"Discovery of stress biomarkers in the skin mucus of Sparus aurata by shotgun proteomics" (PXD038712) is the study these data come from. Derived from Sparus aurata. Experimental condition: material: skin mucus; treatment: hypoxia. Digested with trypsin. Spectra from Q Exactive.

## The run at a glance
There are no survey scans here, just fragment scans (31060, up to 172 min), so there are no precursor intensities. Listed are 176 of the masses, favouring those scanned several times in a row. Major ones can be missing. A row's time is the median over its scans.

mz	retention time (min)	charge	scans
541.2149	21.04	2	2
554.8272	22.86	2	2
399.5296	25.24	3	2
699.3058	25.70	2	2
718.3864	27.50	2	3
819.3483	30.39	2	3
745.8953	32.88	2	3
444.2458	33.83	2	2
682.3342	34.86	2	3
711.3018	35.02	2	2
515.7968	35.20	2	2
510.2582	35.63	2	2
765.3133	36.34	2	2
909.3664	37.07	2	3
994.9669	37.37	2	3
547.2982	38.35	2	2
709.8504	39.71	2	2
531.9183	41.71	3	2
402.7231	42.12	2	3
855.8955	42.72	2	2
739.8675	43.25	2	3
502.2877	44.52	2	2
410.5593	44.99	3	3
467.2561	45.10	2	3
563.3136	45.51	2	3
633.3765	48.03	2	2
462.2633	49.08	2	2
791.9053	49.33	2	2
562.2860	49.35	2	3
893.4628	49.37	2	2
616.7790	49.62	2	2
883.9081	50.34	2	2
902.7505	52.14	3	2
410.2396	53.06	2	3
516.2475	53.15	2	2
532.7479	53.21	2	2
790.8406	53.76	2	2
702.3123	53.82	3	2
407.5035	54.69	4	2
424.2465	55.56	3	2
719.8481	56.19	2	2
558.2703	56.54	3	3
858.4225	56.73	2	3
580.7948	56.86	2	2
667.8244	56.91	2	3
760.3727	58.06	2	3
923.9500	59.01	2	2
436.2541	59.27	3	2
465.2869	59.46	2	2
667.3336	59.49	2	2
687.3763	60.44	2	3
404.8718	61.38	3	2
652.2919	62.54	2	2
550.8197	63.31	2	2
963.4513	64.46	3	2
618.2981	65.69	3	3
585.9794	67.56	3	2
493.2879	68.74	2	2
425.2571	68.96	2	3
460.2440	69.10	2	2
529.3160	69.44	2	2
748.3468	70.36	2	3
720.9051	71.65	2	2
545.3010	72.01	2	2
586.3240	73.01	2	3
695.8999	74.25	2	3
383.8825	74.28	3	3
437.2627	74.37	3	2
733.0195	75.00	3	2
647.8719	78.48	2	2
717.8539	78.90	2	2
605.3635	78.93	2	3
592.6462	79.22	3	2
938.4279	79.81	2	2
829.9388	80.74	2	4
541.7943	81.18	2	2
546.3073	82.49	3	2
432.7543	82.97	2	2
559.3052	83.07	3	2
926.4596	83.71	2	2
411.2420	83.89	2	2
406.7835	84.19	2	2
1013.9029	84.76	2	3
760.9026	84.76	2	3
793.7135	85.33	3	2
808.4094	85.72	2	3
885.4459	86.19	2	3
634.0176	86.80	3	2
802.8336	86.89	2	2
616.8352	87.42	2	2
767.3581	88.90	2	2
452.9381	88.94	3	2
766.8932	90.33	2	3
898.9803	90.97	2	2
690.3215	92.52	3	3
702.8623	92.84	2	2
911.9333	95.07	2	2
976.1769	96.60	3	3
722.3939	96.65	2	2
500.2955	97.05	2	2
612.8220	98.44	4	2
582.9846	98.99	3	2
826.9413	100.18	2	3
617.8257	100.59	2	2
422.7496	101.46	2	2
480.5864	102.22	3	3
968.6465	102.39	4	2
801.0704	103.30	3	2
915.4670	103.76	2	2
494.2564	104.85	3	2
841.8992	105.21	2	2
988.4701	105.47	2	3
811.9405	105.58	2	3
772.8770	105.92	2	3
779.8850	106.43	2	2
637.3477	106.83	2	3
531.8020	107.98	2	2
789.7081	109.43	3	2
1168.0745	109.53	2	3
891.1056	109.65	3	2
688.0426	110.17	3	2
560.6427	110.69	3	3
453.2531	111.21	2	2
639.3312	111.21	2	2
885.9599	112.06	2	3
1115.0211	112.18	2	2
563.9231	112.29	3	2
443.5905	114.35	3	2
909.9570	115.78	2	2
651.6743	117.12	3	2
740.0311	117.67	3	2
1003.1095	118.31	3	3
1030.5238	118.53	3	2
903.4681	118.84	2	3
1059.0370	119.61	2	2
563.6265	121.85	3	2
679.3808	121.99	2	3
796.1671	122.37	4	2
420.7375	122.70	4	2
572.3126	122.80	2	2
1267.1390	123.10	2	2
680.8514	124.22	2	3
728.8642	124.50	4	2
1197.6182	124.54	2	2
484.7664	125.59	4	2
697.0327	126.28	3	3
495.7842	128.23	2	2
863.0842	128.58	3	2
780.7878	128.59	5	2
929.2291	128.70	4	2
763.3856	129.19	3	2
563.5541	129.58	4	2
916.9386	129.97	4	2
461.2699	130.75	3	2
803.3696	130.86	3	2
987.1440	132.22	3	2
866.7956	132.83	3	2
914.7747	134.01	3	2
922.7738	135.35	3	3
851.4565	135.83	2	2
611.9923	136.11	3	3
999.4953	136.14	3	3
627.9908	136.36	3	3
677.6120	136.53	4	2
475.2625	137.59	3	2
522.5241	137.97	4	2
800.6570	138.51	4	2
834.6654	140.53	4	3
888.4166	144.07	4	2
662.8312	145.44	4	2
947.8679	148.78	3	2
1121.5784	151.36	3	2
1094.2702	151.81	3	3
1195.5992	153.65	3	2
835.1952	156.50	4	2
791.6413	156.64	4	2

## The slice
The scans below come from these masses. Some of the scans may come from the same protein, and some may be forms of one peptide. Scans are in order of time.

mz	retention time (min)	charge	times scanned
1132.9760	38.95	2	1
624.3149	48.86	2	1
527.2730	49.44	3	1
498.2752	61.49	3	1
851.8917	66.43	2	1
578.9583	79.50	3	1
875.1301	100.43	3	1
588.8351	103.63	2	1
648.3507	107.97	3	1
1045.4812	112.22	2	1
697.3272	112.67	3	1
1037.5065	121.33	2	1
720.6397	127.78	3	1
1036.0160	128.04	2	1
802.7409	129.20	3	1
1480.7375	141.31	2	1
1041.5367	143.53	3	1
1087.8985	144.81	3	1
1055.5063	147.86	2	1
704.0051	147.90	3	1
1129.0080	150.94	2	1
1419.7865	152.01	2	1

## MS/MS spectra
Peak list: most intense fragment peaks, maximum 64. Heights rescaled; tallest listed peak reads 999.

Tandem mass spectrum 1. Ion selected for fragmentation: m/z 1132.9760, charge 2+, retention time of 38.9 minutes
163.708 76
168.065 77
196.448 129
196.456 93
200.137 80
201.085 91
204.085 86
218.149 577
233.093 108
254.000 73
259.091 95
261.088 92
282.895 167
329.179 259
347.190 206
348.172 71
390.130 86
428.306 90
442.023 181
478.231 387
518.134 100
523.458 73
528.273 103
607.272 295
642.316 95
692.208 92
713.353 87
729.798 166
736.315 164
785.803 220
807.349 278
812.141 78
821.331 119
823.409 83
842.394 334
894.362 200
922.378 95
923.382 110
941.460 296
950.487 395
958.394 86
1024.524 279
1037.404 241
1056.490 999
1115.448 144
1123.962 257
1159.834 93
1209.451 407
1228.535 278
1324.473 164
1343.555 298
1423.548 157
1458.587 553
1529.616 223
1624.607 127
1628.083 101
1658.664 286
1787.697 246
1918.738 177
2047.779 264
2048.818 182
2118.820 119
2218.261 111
Peaks accounted for:
m/z 200.137: y2-H2O
m/z 201.085: internal-AE
m/z 218.149: y2
m/z 233.093: internal-EM-CO
m/z 259.091: internal-EE
m/z 261.088: internal-EM
m/z 329.179: y3-H2O
m/z 347.190: y3
m/z 390.130: internal-EEM
m/z 478.231: y4
m/z 528.273: b4
m/z 607.272: y5
m/z 642.316: b5
m/z 713.353: b6
m/z 729.798: b13 2+
m/z 736.315: y6
m/z 807.349: y7
m/z 821.331: b15-NH3 2+
m/z 842.394: b7
m/z 894.362: b16 2+
m/z 922.378: y8
m/z 923.382: y8 13C
m/z 941.460: b8
m/z 1037.404: y9
m/z 1056.490: b9
m/z 1123.962: parent-H2O 2+
m/z 1209.451: y11
m/z 1228.535: b11
m/z 1324.473: y12
m/z 1343.555: b12
m/z 1423.548: y13
m/z 1458.587: b13
m/z 1529.616: b14
m/z 1658.664: b15
m/z 1787.697: b16
m/z 1918.738: b17
m/z 2047.779: b18
m/z 2118.820: b19
Ranked matches:
1. LERENAEVDGDDDAEEMEAK	secure

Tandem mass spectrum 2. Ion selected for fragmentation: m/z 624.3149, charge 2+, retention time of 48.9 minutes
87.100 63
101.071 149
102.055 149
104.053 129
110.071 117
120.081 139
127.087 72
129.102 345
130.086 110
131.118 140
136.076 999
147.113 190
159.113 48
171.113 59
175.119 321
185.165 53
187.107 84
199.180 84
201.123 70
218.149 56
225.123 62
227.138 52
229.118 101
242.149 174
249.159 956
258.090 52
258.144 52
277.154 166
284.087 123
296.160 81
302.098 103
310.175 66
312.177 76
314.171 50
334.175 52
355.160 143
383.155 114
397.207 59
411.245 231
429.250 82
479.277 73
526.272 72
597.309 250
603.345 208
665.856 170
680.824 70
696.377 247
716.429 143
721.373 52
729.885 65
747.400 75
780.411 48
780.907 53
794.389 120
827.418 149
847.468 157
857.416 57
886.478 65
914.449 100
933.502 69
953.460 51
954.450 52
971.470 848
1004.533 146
Peaks accounted for:
m/z 101.071: imm(Q)
m/z 102.055: a1
m/z 104.053: imm(M)
m/z 129.102: y1-H2O
m/z 130.086: y1-NH3
m/z 147.113: y1
m/z 201.123: y2-NH3
m/z 218.149: y2
m/z 284.087: b3-H2O
m/z 302.098: b3
m/z 383.155: b4-H2O
m/z 603.345: y6
m/z 716.429: y7
m/z 847.468: y8
Ranked matches:
1. EGDVMIGTQVAK	probable

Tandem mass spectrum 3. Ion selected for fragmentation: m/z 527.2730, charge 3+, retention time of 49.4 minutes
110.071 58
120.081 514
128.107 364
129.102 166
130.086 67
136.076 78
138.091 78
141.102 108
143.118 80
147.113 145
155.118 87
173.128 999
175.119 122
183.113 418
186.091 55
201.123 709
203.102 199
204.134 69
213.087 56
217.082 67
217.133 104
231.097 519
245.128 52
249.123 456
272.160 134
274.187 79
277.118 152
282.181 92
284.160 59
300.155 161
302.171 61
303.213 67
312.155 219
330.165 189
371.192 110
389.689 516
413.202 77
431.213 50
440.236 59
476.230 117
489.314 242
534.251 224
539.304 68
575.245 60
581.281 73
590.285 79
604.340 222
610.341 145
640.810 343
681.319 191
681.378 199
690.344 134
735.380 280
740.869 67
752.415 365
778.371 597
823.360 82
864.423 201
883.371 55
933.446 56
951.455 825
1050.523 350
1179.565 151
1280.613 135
Peaks accounted for:
m/z 129.102: y1-H2O
m/z 130.086: y1-NH3
m/z 147.113: y1
m/z 173.128: a2
m/z 183.113: b2-H2O
m/z 201.123: b2
m/z 203.102: internal-TE-CO
m/z 213.087: internal-TE-H2O
m/z 217.082: internal-SE
m/z 231.097: internal-TE
m/z 282.181: b3-H2O
m/z 284.160: internal-TVT-H2O
m/z 302.171: internal-TVT
m/z 303.213: y2
m/z 312.155: internal-VTE-H2O
m/z 330.165: internal-VTE
m/z 431.213: internal-TVTE
m/z 476.230: y8 2+
m/z 489.314: y4
m/z 581.281: y10-H2O 2+
m/z 590.285: y10 2+
m/z 604.340: y5
m/z 640.810: y11 2+
m/z 690.344: y12 2+
m/z 735.380: y6
m/z 740.869: y13 2+
m/z 864.423: y7
m/z 933.446: y8-H2O
m/z 951.455: y8
m/z 1050.523: y9
m/z 1179.565: y10
m/z 1280.613: y11
Ranked matches:
1. VTVTEVSEMDSVRK	secure

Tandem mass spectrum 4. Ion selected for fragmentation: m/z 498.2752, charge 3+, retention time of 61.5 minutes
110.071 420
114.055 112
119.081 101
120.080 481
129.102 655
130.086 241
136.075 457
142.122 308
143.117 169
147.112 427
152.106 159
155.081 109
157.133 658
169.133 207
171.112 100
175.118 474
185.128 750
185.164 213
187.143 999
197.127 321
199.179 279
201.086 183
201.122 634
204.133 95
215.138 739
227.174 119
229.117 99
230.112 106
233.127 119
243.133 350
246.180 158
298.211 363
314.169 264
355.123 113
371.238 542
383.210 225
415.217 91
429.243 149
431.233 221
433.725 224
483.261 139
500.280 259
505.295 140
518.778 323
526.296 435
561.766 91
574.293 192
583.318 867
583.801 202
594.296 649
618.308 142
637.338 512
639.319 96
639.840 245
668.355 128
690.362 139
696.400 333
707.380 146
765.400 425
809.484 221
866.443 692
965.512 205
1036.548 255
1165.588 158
Peaks accounted for:
m/z 110.071: imm(H)
m/z 175.118: y1
m/z 187.143: a2
m/z 197.127: b2-H2O
m/z 215.138: b2
m/z 314.169: internal-LEA
m/z 371.238: y3
m/z 415.217: internal-TLEA
m/z 433.725: y7 2+
m/z 483.261: y8 2+
m/z 500.280: y4
m/z 518.778: y9 2+
m/z 574.293: y10-H2O 2+
m/z 637.338: y5
m/z 639.840: y11 2+
m/z 690.362: y12 2+
m/z 765.400: y6
m/z 866.443: y7
m/z 965.512: y8
m/z 1036.548: y9
m/z 1165.588: y10
Ranked matches:
1. LTLEAVTQHEPVR	secure
Another precursor seems to contribute: AILLGPPGAGK (2+, m/z 497.31): y1 147.112, b2 185.128, y2 204.133, b3 298.211, y5 429.243, y6 526.296, y7 583.318, y8 696.400, y9 809.484

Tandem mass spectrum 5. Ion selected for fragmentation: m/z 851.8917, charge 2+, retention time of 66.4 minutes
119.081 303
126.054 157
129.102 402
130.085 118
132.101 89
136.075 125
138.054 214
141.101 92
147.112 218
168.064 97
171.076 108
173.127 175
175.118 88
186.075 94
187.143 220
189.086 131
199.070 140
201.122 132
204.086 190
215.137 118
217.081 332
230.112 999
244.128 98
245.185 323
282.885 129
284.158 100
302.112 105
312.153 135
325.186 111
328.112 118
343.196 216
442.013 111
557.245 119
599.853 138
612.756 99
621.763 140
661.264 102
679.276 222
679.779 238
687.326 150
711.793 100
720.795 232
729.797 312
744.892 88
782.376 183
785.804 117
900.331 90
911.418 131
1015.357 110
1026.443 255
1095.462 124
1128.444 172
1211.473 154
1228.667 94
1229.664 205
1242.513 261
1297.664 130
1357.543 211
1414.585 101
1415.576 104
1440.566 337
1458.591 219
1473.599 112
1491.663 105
Peaks accounted for:
m/z 132.101: y1
m/z 171.076: internal-ST-H2O
m/z 173.127: internal-LS-CO
m/z 187.143: internal-TL-CO
m/z 189.086: internal-ST
m/z 199.070: internal-SE-H2O
m/z 201.122: internal-LS
m/z 215.137: internal-TL
m/z 217.081: internal-SE
m/z 230.112: b2
m/z 245.185: y2
m/z 325.186: b3-H2O
m/z 343.196: b3
m/z 557.245: b10 2+
m/z 612.756: b11-H2O 2+
m/z 621.763: b11 2+
m/z 679.276: b12 2+
m/z 679.779: b12 2+ 13C
m/z 720.795: b13-H2O 2+
m/z 729.797: b13 2+
m/z 782.376: b7
m/z 911.418: b8
m/z 1026.443: b9
m/z 1095.462: b10-H2O
m/z 1242.513: b11
m/z 1357.543: b12
m/z 1458.591: b13
Ranked matches:
1. TQLSTHNEDSEDTLL	secure

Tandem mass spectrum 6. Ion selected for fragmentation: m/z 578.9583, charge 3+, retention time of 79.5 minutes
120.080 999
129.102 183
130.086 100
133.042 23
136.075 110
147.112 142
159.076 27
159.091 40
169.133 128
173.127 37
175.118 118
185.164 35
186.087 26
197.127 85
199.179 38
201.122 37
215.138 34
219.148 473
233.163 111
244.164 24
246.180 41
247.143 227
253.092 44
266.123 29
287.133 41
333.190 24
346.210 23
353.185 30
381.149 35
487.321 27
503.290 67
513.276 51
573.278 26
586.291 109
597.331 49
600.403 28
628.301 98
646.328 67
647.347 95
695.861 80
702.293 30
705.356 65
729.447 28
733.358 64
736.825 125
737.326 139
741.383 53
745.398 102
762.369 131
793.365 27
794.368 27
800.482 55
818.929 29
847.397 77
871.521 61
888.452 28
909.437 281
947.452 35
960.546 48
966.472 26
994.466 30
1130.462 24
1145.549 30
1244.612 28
Peaks accounted for:
m/z 120.080: imm(F)
m/z 129.102: y1-H2O
m/z 130.086: y1-NH3
m/z 147.112: y1
m/z 381.149: internal-DHQ
m/z 513.276: y4
m/z 573.278: parent-NH3 3+
m/z 586.291: b5
m/z 628.301: y5
m/z 733.358: b6
m/z 741.383: y6
m/z 847.397: b7
m/z 888.452: y7
m/z 966.472: a8
m/z 994.466: b8
Ranked matches:
1. SDRLNFNFIDHQTK	secure

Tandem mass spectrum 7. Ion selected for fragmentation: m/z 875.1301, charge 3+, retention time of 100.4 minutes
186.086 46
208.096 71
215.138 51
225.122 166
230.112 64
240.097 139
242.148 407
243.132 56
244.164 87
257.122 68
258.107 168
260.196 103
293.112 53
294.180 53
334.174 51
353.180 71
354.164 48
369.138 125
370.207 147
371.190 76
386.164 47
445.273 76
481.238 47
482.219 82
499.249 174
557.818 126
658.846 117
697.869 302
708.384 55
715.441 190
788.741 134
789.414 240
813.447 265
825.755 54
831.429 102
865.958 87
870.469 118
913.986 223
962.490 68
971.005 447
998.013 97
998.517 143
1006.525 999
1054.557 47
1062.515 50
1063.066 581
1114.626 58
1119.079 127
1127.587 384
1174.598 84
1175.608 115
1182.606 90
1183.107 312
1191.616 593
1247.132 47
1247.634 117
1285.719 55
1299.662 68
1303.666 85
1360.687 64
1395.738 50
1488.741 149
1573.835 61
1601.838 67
Peaks accounted for:
m/z 186.086: internal-AN
m/z 215.138: internal-EI-CO
m/z 225.122: b2-NH3
m/z 230.112: internal-QE-CO
m/z 240.097: internal-QE-H2O
m/z 242.148: b2
m/z 243.132: internal-EI
m/z 257.122: internal-QQ
m/z 258.107: internal-QE
m/z 353.180: b3-NH3
m/z 370.207: b3
m/z 371.190: internal-QEI
m/z 386.164: internal-QQE
m/z 481.238: b4-H2O
m/z 482.219: b4-NH3
m/z 499.249: b4
m/z 557.818: y9 2+
m/z 658.846: y11 2+
m/z 708.384: y12 2+
m/z 715.441: y6
m/z 813.447: y14 2+
m/z 870.469: y15 2+
m/z 913.986: y16 2+
m/z 962.490: y17-NH3 2+
m/z 971.005: y17 2+
m/z 998.013: y18-NH3 2+
m/z 998.517: y18-NH3 2+ 13C
m/z 1006.525: y18 2+
m/z 1054.557: y19-NH3 2+
m/z 1063.066: y19 2+
m/z 1114.626: y9
m/z 1119.079: y20-NH3 2+
m/z 1127.587: y20 2+
m/z 1182.606: y21-H2O 2+
m/z 1183.107: y21-NH3 2+
m/z 1191.616: y21 2+
m/z 1247.132: y22-NH3 2+
m/z 1247.634: y22-NH3 2+ 13C
m/z 1299.662: y11-NH3
Ranked matches:
1. IQQEIANSNPLVSDRQDLSVLQR	secure

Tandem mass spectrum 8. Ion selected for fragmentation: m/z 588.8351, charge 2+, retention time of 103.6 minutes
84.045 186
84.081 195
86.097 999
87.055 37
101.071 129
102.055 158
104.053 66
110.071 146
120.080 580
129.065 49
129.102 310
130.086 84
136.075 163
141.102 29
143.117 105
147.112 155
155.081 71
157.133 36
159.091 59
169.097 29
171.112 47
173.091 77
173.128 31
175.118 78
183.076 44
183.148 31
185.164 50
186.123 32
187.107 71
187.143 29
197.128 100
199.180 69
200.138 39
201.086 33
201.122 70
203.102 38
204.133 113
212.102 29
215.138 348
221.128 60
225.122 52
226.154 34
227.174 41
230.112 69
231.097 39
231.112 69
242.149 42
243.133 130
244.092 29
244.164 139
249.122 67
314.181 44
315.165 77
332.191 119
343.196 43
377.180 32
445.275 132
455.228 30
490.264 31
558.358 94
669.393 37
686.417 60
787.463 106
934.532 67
Peaks accounted for:
m/z 84.045: imm(E-H2O)
m/z 84.081: imm(K-NH3)
m/z 86.097: imm(L/I)
m/z 101.071: imm(Q)
m/z 102.055: a1
m/z 120.080: imm(F)
m/z 129.102: y1-H2O
m/z 130.086: y1-NH3
m/z 147.112: y1
m/z 186.123: y2-H2O
m/z 187.107: y2-NH3
m/z 199.180: internal-II-CO
m/z 204.133: y2
m/z 212.102: internal-TQ-H2O
m/z 215.138: a2
m/z 221.128: internal-FT-CO
m/z 225.122: b2-H2O
m/z 227.174: internal-II
m/z 230.112: internal-TQ
m/z 231.112: internal-FT-H2O
m/z 242.149: internal-QI
m/z 243.133: b2
m/z 249.122: internal-FT
m/z 314.181: y3-H2O
m/z 315.165: y3-NH3
m/z 332.191: y3
m/z 343.196: internal-TQI
m/z 377.180: internal-FTQ
m/z 445.275: y4
m/z 490.264: internal-LFTQ
m/z 558.358: y5
m/z 669.393: y6-NH3
m/z 686.417: y6
m/z 787.463: y7
m/z 934.532: y8
Ranked matches:
1. ELFTQIIQGK	secure

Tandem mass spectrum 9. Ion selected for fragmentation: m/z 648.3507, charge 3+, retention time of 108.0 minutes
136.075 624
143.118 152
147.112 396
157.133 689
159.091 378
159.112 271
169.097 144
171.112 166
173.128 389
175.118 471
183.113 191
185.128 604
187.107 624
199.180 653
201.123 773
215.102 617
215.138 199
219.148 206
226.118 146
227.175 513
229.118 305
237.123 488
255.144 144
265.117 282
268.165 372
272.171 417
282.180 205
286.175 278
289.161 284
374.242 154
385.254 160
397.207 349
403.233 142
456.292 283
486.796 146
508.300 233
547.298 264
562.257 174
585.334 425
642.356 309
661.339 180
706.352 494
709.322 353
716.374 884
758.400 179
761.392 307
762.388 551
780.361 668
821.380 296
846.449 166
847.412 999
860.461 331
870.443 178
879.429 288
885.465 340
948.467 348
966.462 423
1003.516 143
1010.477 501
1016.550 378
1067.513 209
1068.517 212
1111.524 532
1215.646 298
Peaks accounted for:
m/z 147.112: y1
m/z 159.091: imm(W)
m/z 173.128: a2
m/z 183.113: b2-H2O
m/z 201.123: b2
m/z 282.180: b3-H2O
m/z 761.392: y6
m/z 860.461: y7
m/z 1016.550: y9
m/z 1215.646: y11
Ranked matches:
1. LSVEEAVAQGVVGNEWKK	probable

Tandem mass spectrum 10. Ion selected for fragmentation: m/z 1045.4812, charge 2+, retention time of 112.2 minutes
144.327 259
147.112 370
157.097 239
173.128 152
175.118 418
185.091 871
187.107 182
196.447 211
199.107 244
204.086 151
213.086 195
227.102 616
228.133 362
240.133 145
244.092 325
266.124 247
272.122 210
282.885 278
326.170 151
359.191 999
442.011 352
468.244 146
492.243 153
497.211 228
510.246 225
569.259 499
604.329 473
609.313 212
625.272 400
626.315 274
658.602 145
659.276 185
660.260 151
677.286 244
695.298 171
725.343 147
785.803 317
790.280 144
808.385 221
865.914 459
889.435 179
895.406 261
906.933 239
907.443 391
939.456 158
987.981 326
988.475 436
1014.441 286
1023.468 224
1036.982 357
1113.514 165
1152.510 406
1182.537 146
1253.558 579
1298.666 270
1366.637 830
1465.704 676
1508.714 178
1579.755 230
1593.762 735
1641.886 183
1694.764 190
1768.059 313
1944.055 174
Peaks accounted for:
m/z 175.118: y1
m/z 185.091: a2
m/z 213.086: b2
m/z 497.211: b4
m/z 510.246: internal-PFHQ
m/z 609.313: internal-PFHQV
m/z 625.272: b5
m/z 865.914: y14 2+
m/z 895.406: y7
m/z 939.456: y15 2+
m/z 987.981: y16 2+
m/z 988.475: y16 2+ 13C
m/z 1023.468: y8
m/z 1036.982: parent-NH3 2+
m/z 1152.510: y9
m/z 1253.558: y10
m/z 1366.637: y11
m/z 1465.704: y12
m/z 1593.762: y13
Ranked matches:
1. DPFHQVLTEQGC(+57.02)VFQER	probable

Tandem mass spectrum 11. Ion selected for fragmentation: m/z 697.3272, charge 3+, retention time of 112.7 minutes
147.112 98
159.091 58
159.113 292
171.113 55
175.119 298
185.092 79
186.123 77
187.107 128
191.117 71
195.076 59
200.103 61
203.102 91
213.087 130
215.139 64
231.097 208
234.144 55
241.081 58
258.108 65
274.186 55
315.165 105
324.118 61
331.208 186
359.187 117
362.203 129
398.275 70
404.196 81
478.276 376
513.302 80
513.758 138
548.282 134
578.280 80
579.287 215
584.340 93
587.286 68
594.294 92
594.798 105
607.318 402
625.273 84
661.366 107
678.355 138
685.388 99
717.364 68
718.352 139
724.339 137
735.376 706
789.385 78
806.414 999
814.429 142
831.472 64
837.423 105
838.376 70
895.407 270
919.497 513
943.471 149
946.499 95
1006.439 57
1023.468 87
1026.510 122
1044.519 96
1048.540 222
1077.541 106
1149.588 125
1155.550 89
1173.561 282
Same neutral mass as scan 10, at another charge and at about the same time. Shared peaks include scan 10's b2, b5, y1, y7 and y8.
Peaks accounted for:
m/z 175.119: y1
m/z 185.092: a2
m/z 195.076: b2-H2O
m/z 213.087: b2
m/z 579.287: y4
m/z 625.273: b5
m/z 678.355: y5
m/z 724.339: b6
m/z 837.423: b7
m/z 895.407: y7
m/z 1006.439: y8-NH3
m/z 1023.468: y8
Ranked matches:
1. DPFHQVLTEQGC(+57.02)VFQER	secure
Another precursor seems to contribute: LGKVDATEETELAQEFGVR (3+, m/z 698.02): b2 171.113, y2 274.186, y3 331.208, b4 398.275, y4 478.276, b5 513.302, b6 584.340, y5 607.318, b7 685.388, y6 735.376, y7 806.414, b8 814.429, y8 919.497, b9 943.471, b10 1044.519, y9 1048.540, y10 1149.588, b11 1173.561

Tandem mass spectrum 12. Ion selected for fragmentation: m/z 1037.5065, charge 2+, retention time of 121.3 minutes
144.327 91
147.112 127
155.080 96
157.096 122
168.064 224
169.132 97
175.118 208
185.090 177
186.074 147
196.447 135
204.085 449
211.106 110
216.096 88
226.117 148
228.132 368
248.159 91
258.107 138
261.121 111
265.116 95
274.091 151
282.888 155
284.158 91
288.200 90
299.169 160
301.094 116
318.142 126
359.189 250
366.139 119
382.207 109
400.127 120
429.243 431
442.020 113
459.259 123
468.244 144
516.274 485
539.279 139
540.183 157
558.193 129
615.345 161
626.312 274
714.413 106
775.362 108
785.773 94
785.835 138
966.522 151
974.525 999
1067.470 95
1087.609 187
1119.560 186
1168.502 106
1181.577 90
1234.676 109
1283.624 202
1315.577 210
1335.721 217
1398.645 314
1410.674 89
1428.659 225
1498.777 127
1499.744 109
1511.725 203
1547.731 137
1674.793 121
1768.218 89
Peaks accounted for:
m/z 147.112: y1
m/z 258.107: b2
m/z 284.158: internal-VSP
m/z 400.127: b3-H2O
m/z 429.243: y4
m/z 459.259: internal-TFIP
m/z 516.274: y5
m/z 558.193: b5-H2O
m/z 615.345: y6
m/z 714.413: y7
m/z 974.525: y9
m/z 1087.609: y10
m/z 1234.676: y11
m/z 1335.721: y12
m/z 1498.777: y13
Ranked matches:
1. EQC(+57.02)GTYTFIPYVVSPQGK	probable

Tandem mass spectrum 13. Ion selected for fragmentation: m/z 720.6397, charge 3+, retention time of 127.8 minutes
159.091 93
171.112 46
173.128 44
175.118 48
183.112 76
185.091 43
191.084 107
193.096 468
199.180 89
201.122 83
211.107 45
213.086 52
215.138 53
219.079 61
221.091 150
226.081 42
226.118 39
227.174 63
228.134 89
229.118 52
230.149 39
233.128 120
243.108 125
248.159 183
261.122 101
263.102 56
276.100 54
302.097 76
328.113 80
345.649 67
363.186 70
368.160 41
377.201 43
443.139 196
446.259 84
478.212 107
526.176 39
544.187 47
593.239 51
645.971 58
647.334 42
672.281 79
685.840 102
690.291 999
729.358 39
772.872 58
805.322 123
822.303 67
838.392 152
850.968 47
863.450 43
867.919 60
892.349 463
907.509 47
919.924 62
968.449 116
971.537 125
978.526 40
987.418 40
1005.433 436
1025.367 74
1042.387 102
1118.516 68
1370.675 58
Peaks accounted for:
m/z 173.128: internal-LS-CO
m/z 183.112: internal-LS-H2O
m/z 185.091: internal-DP-CO
m/z 193.096: a2
m/z 199.180: internal-IL-CO
m/z 201.122: internal-LS
m/z 213.086: internal-DP
m/z 221.091: b2
m/z 227.174: internal-IL
m/z 230.149: y2-H2O
m/z 243.108: internal-NQ
m/z 248.159: y2
m/z 263.102: internal-FD
m/z 302.097: internal-DEG
m/z 328.113: internal-DPD
m/z 345.649: y6 2+
m/z 363.186: y3
m/z 368.160: b3
m/z 443.139: internal-DPDD
m/z 478.212: y4
m/z 544.187: internal-PDDDT
m/z 593.239: y5
m/z 672.281: y6-H2O
m/z 690.291: y6
m/z 805.322: y7
m/z 892.349: y8
m/z 987.418: y9-H2O
m/z 1005.433: y9
m/z 1025.367: b9-NH3
m/z 1042.387: b9
m/z 1118.516: y10
Ranked matches:
1. GYFDEGMNQILSDPDDDTK	secure

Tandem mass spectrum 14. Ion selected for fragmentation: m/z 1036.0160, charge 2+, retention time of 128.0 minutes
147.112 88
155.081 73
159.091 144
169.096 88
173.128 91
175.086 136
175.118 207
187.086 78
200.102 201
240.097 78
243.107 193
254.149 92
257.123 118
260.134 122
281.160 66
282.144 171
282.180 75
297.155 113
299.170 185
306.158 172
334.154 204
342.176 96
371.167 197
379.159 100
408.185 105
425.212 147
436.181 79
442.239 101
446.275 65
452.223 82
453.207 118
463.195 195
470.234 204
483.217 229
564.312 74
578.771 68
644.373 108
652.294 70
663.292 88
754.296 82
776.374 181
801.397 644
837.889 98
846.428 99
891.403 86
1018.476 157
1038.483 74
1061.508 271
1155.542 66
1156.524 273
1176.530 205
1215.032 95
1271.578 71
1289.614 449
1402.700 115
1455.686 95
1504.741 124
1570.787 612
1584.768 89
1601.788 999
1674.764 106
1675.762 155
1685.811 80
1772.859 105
Peaks accounted for:
m/z 175.118: y1
m/z 200.102: b2
m/z 281.160: b3-H2O
m/z 282.144: b3-NH3
m/z 282.180: internal-PAI
m/z 299.170: b3
m/z 483.217: b5-H2O
m/z 652.294: b7-NH3
m/z 663.292: y5
m/z 776.374: y6
m/z 891.403: y7
m/z 1061.508: y9
m/z 1176.530: y10
m/z 1289.614: y11
m/z 1402.700: y12
m/z 1570.787: y14
m/z 1685.811: y15
m/z 1772.859: y16
Ranked matches:
1. QAVSDPAILDGLDLTEEER	secure
Another precursor seems to contribute: FWEVISDEHGIDPTGTYHGDSDLQLDR (3+, m/z 1034.81): b2 334.154, b3 463.195, y5 644.373, y7 846.428, y9 1018.476, y10 1155.542, y15 1674.764

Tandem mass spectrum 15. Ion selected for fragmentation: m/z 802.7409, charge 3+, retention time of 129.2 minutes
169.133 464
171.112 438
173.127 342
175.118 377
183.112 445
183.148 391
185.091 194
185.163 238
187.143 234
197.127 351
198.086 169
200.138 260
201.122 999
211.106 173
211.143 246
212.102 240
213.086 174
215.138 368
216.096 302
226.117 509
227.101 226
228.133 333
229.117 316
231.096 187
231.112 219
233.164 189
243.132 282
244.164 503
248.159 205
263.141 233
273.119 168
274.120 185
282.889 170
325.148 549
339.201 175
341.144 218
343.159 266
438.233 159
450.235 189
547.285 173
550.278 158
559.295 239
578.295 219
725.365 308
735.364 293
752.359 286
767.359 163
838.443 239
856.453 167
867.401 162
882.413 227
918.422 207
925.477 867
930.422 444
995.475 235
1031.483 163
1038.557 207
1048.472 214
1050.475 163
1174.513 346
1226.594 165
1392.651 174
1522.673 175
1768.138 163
Peaks accounted for:
m/z 171.112: b2
m/z 244.164: a3
m/z 248.159: y2
m/z 273.119: internal-TGN
m/z 450.235: y4
m/z 578.295: y5
m/z 725.365: y6
m/z 735.364: b7
m/z 838.443: y7
m/z 925.477: y8
m/z 995.475: b9
m/z 1038.557: y9
Ranked matches:
1. AVTGYKDPYTGNTISLFQAMTK	probable

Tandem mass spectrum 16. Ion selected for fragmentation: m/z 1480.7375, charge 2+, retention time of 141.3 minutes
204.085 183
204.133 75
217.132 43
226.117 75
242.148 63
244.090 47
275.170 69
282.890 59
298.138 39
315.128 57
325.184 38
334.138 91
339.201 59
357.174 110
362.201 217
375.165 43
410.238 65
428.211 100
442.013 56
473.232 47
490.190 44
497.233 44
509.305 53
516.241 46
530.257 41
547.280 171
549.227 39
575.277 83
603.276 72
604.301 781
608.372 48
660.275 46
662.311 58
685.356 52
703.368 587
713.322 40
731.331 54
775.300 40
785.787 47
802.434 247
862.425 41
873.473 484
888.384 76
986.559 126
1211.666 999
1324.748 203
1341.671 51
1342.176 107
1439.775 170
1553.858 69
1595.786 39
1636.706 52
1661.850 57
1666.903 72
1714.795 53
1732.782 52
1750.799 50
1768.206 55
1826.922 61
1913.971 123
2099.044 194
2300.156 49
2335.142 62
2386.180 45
Peaks accounted for:
m/z 204.133: y2
m/z 226.117: internal-PQ
m/z 242.148: b2
m/z 244.090: internal-QD
m/z 275.170: y3
m/z 315.128: internal-QDA
m/z 334.138: internal-DAF
m/z 339.201: internal-LPQ
m/z 357.174: b3
m/z 362.201: y4
m/z 410.238: internal-PQIA
m/z 428.211: b4
m/z 473.232: y5-NH3
m/z 509.305: internal-PQIAV
m/z 530.257: y6-NH3
m/z 547.280: y6
m/z 575.277: b5
m/z 604.301: y7
m/z 608.372: internal-PQIAVV
m/z 662.311: b6
m/z 685.356: y8-H2O
m/z 703.368: y8
m/z 731.331: b7-H2O
m/z 802.434: y9
m/z 862.425: b8
m/z 873.473: y10
m/z 986.559: y11
m/z 1211.666: y13
m/z 1324.748: y14
m/z 1439.775: y15
m/z 1636.706: b15
m/z 1666.903: y17
m/z 1732.782: b16-NH3
m/z 1826.922: y18
m/z 1913.971: y19
m/z 2099.044: y21
m/z 2386.180: y24
Ranked matches:
1. LQDAFSSIGQSC(+57.02)NLDLPQIAVVGGQSAGK	secure

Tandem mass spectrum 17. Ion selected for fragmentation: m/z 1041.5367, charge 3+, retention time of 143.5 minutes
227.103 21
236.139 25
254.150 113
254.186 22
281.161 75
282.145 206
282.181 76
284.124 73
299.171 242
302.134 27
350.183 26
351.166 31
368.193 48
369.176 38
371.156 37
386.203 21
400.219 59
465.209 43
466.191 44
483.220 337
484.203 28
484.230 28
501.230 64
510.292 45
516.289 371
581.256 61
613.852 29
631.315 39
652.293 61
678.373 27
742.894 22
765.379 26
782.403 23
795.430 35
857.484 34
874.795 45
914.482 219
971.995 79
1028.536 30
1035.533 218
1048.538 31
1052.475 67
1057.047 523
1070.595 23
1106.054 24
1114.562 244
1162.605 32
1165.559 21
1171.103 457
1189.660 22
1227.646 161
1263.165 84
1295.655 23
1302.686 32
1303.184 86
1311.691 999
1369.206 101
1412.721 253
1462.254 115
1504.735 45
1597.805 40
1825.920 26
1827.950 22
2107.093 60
Peaks accounted for:
m/z 281.161: b3-H2O
m/z 282.145: b3-NH3
m/z 282.181: internal-PAI
m/z 284.124: internal-DPA
m/z 299.171: b3
m/z 302.134: internal-VSD
m/z 368.193: b4-H2O
m/z 369.176: b4-NH3
m/z 371.156: internal-SDPA
m/z 386.203: b4
m/z 483.220: b5-H2O
m/z 484.203: b5-NH3
m/z 501.230: b5
m/z 510.292: internal-PAILD
m/z 516.289: y4
m/z 581.256: b6-NH3
m/z 613.852: y10 2+
m/z 631.315: y5
m/z 652.293: b7-NH3
m/z 678.373: y11 2+
m/z 742.894: y12 2+
m/z 765.379: b8-NH3
m/z 782.403: b8
m/z 857.484: y7
m/z 914.482: y15 2+
m/z 971.995: y16 2+
m/z 1028.536: y17 2+
m/z 1035.533: parent-H2O 3+
m/z 1048.538: y18-NH3 2+
m/z 1057.047: y18 2+
m/z 1070.595: y9
m/z 1106.054: y19-NH3 2+
m/z 1114.562: y19 2+
m/z 1162.605: b12-H2O
m/z 1171.103: y20 2+
m/z 1227.646: y21 2+
m/z 1263.165: y22 2+
m/z 1295.655: b13
m/z 1302.686: y23-H2O 2+
m/z 1303.184: y23-NH3 2+
m/z 1311.691: y23 2+
m/z 1369.206: y24 2+
m/z 1412.721: y25 2+
m/z 1462.254: y26 2+
m/z 1827.950: y15
Ranked matches:
1. QAVSDPAILDGLDLTEEERNVLIDNINR	secure

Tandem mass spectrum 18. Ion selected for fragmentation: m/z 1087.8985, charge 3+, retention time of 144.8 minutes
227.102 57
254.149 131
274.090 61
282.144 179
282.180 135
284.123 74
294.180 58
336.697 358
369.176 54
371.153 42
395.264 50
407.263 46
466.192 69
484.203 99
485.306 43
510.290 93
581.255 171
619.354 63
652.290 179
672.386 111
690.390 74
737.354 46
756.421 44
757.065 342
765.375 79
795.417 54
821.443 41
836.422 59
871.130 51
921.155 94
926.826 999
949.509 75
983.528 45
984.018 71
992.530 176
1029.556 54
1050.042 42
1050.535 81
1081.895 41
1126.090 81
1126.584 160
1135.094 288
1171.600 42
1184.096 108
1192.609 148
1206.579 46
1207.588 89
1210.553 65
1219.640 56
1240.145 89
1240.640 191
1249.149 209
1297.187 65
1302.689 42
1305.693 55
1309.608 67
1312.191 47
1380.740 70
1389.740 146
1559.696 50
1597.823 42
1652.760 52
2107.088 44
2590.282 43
Peaks accounted for:
m/z 254.149: a3
m/z 282.144: b3
m/z 282.180: internal-PAI
m/z 284.123: internal-DPA
m/z 336.697: y5 2+
m/z 369.176: b4
m/z 371.153: internal-SDPA
m/z 395.264: internal-PAIL
m/z 466.192: b5-H2O
m/z 484.203: b5
m/z 510.290: internal-PAILD
m/z 581.255: b6
m/z 652.290: b7
m/z 672.386: y5
m/z 756.421: y12 2+
m/z 765.375: b8
m/z 983.528: y16-H2O 2+
m/z 984.018: y16-NH3 2+
m/z 992.530: y16 2+
m/z 1050.042: y17 2+
m/z 1050.535: y17 2+ 13C
m/z 1081.895: parent-H2O 3+
m/z 1126.090: y19-H2O 2+
m/z 1126.584: y19-NH3 2+
m/z 1135.094: y19 2+
m/z 1184.096: y20-NH3 2+
m/z 1192.609: y20 2+
m/z 1240.145: y21-H2O 2+
m/z 1240.640: y21-NH3 2+
m/z 1249.149: y21 2+
m/z 1297.187: y22-NH3 2+
m/z 1305.693: y22 2+
m/z 1380.740: y24-H2O 2+
m/z 1389.740: y24 2+
m/z 2590.282: b24
Ranked matches:
1. (-17.03)-QAVSDPAILDGLDLTEEERNVLIDNINRR	probable

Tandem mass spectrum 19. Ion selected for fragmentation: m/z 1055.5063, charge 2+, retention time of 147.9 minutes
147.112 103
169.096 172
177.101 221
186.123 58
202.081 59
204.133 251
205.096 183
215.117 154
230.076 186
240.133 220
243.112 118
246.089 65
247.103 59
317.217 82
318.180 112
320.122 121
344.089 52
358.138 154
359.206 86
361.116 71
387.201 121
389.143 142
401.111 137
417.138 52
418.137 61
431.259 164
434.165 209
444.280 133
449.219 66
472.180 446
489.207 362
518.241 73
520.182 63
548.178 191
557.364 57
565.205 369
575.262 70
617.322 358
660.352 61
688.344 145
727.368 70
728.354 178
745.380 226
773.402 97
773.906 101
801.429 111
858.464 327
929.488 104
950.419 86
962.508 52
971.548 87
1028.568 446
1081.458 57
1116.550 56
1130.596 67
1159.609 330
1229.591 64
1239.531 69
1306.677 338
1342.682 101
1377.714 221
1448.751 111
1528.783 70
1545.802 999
Peaks accounted for:
m/z 147.112: y1
m/z 169.096: internal-PA
m/z 177.101: a2
m/z 186.123: y2-H2O
m/z 202.081: internal-DN-CO
m/z 204.133: y2
m/z 205.096: b2
m/z 230.076: internal-DN
m/z 240.133: internal-PAA
m/z 246.089: internal-NM
m/z 317.217: y3
m/z 320.122: b3
m/z 361.116: internal-DNM
m/z 387.201: internal-PAAF
m/z 417.138: b4-NH3
m/z 431.259: y4
m/z 434.165: b4
m/z 449.219: internal-FMGL
m/z 518.241: internal-PAAFM
m/z 548.178: b5-NH3
m/z 565.205: b5
m/z 575.262: internal-PAAFMG
m/z 617.322: y6
m/z 727.368: y7-H2O
m/z 728.354: y7-NH3
m/z 745.380: y7
m/z 773.402: y15 2+
m/z 773.906: y15 2+ 13C
m/z 858.464: y8
m/z 971.548: y9
m/z 1028.568: y10
m/z 1159.609: y11
m/z 1306.677: y12
m/z 1377.714: y13
m/z 1448.751: y14
m/z 1528.783: y15-NH3
m/z 1545.802: y15
Ranked matches:
1. GFDNMPAAFMGLLQGENIGK	secure

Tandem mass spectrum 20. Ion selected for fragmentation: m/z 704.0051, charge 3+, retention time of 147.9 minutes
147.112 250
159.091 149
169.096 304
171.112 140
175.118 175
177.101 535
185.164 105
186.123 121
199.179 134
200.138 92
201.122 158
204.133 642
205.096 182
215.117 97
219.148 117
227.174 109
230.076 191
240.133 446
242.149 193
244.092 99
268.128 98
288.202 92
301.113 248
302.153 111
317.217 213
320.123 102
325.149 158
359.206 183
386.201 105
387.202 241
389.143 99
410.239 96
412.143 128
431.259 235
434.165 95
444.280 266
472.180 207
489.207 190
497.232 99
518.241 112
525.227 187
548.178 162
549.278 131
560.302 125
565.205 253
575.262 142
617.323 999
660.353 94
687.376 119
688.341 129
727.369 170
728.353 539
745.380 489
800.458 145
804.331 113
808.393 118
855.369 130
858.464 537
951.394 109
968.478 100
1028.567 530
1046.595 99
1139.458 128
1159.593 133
Same neutral mass as scan 19, in a different charge state and at about the same time. The peaks in common include scan 19's y1, y2, y3, y4, y6, y7, y8 and y10.
Peaks accounted for:
m/z 147.112: y1
m/z 169.096: internal-PA
m/z 171.112: internal-GL
m/z 177.101: a2
m/z 186.123: y2-H2O
m/z 199.179: internal-LL-CO
m/z 204.133: y2
m/z 205.096: b2
m/z 227.174: internal-LL
m/z 230.076: internal-DN
m/z 240.133: internal-PAA
m/z 242.149: internal-LQ
m/z 244.092: internal-EN
m/z 301.113: internal-GEN
m/z 302.153: internal-MGL
m/z 317.217: y3
m/z 320.123: b3
m/z 387.202: internal-PAAF
m/z 431.259: y4
m/z 434.165: b4
m/z 518.241: internal-PAAFM
m/z 548.178: b5-NH3
m/z 560.302: y5
m/z 565.205: b5
m/z 575.262: internal-PAAFMG
m/z 617.323: y6
m/z 727.369: y7-H2O
m/z 728.353: y7-NH3
m/z 745.380: y7
m/z 804.331: b8
m/z 858.464: y8
m/z 951.394: b9
m/z 1028.567: y10
m/z 1139.458: b11
Ranked matches:
1. GFDNMPAAFMGLLQGENIGK	secure

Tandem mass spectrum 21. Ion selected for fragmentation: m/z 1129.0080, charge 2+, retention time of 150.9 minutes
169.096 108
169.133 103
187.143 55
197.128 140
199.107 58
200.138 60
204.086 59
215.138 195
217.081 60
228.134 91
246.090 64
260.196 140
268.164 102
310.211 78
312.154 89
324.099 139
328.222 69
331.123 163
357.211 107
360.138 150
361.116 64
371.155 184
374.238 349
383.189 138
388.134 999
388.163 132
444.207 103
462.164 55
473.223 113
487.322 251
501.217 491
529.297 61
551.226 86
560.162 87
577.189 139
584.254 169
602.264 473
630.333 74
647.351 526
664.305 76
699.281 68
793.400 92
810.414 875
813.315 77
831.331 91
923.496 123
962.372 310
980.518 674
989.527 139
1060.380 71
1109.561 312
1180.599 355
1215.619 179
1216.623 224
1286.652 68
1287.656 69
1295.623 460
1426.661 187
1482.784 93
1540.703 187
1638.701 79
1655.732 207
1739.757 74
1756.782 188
Peaks accounted for:
m/z 187.143: internal-LT-CO
m/z 197.128: internal-LT-H2O
m/z 200.138: internal-LN-CO
m/z 215.138: internal-LT
m/z 217.081: internal-TD
m/z 228.134: internal-LN
m/z 246.090: internal-NM
m/z 260.196: y2
m/z 310.211: internal-LLT-H2O
m/z 324.099: internal-YC(+57.02)
m/z 328.222: internal-LLT
m/z 331.123: internal-TDN
m/z 357.211: y3-NH3
m/z 360.138: a3
m/z 361.116: internal-DNM
m/z 374.238: y3
m/z 388.134: b3
m/z 388.163: internal-C(+57.02)LN
m/z 444.207: internal-LTDN
m/z 462.164: internal-TDNM
m/z 473.223: a4
m/z 487.322: y4
m/z 501.217: b4
m/z 551.226: internal-YC(+57.02)LN
m/z 584.254: b5-H2O
m/z 602.264: b5
m/z 647.351: y5
m/z 699.281: b6-H2O
m/z 810.414: y6
m/z 813.315: b7-H2O
m/z 831.331: b7
m/z 923.496: y7
m/z 962.372: b8
m/z 980.518: y8
m/z 1060.380: b9-NH3
m/z 1109.561: y9
m/z 1180.599: y10
m/z 1295.623: y11
m/z 1426.661: y12
m/z 1540.703: y13
m/z 1638.701: y14-NH3
m/z 1655.732: y14
m/z 1739.757: y15-NH3
m/z 1756.782: y15
Ranked matches:
1. C(+39.99)MLLTDNMDAEGIYC(+57.02)LNLK	favoured

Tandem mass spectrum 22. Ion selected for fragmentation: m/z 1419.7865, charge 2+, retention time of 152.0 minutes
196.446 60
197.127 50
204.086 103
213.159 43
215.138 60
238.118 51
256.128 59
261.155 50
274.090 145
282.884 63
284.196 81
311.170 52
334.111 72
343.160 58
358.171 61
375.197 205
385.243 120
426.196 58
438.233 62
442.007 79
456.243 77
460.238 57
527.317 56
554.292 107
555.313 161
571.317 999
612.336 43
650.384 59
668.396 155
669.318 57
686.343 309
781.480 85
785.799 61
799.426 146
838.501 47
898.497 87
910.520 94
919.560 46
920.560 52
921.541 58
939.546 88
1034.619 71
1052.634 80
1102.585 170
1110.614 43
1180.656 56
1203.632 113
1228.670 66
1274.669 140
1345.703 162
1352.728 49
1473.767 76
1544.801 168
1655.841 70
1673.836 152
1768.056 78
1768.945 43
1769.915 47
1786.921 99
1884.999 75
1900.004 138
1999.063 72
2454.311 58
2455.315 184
Peaks accounted for:
m/z 197.127: internal-PV
m/z 213.159: internal-LV
m/z 215.138: internal-LT
m/z 238.118: internal-TPG-H2O
m/z 256.128: internal-TPG
m/z 261.155: y2
m/z 284.196: b3
m/z 311.170: internal-PVN
m/z 343.160: internal-PGTS
m/z 358.171: y3-NH3
m/z 375.197: y3
m/z 385.243: b4
m/z 426.196: internal-DPVN
m/z 456.243: internal-PGTSL
m/z 554.292: y5-NH3
m/z 555.313: internal-PGTSLV
m/z 571.317: y5
m/z 669.318: y6-NH3
m/z 686.343: y6
m/z 799.426: y7
m/z 898.497: y8
m/z 921.541: b10-H2O
m/z 939.546: b10
m/z 1034.619: b11-H2O
m/z 1052.634: b11
m/z 1102.585: y10
m/z 1203.632: y11
m/z 1274.669: y12
m/z 1345.703: y13
m/z 1473.767: y14
m/z 1544.801: y15
m/z 1655.841: y16-H2O
m/z 1673.836: y16
m/z 1786.921: y17
m/z 1900.004: y18
m/z 1999.063: y19
m/z 2454.311: y24
Ranked matches:
1. GLLTPGTSLVLLEAQAATGFVIDPVNNK	secure

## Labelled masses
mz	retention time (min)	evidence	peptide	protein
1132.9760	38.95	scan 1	LERENAEVDGDDDAEEMEAK	EIF2S1
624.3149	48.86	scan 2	EGDVMIGTQVAK	PTGR1
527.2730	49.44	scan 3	VTVTEVSEMDSVRK	EPPK1
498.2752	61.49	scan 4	LTLEAVTQHEPVR	EPPK1
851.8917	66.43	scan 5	TQLSTHNEDSEDTLL	MAP3K6
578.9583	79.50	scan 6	SDRLNFNFIDHQTK	EPPK1
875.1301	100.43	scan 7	IQQEIANSNPLVSDRQDLSVLQR	OTUB1
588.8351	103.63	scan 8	ELFTQIIQGK	EPPK1
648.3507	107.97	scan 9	LSVEEAVAQGVVGNEWKK	EPPK1
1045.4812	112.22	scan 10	DPFHQVLTEQGC(+57.02)VFQER	SARDH
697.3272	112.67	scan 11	DPFHQVLTEQGC(+57.02)VFQER	SARDH
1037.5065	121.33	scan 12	EQC(+57.02)GTYTFIPYVVSPQGK	MAP3K6
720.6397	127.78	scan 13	GYFDEGMNQILSDPDDDTK	EPPK1
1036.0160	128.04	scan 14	QAVSDPAILDGLDLTEEER	EIF2S1
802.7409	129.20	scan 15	AVTGYKDPYTGNTISLFQAMTK	EPPK1
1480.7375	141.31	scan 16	LQDAFSSIGQSC(+57.02)NLDLPQIAVVGGQSAGK	DNM2
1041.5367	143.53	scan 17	QAVSDPAILDGLDLTEEERNVLIDNINR	EIF2S1
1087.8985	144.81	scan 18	(-17.03)-QAVSDPAILDGLDLTEEERNVLIDNINRR	EIF2S1
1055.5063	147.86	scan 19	GFDNMPAAFMGLLQGENIGK	PTGR1
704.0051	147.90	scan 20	GFDNMPAAFMGLLQGENIGK	PTGR1
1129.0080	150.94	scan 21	C(+39.99)MLLTDNMDAEGIYC(+57.02)LNLK (uncertain)	Profilin (A0A671WUP5), if the peptide is right
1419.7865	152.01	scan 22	GLLTPGTSLVLLEAQAATGFVIDPVNNK	EPPK1

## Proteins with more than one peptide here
- Scans 1, 14, 17 and 18: 4 peptides of Eukaryotic translation initiation factor 2 subunit 1 (EIF2S1, A0A671U9T7). These scans cover residues 155-183 and 293-312 of its 315 residues.
- Scans 2, 19 and 20: 2 peptides of Prostaglandin reductase 1 (PTGR1, A0A671UGX6). These scans cover residues 75-86 and 320-339 of its 344 residues.
- Scans 3, 4, 6, 8, 9, 13, 15 and 22: 8 peptides of Epiplakin 1 (EPPK1, A0A671YTV5). These scans cover residues 167-180, 890-902, 1204-1213, 1256-1283, 1285-1302, 1535-1548, 1631-1652 and 1691-1709 of its 3531 residues.
- Scans 5 and 12: 2 peptides of mitogen-activated protein kinase kinase kinase (MAP3K6, A0A671XJC7). These scans cover residues 158-175 and 1318-1332 of its 1332 residues.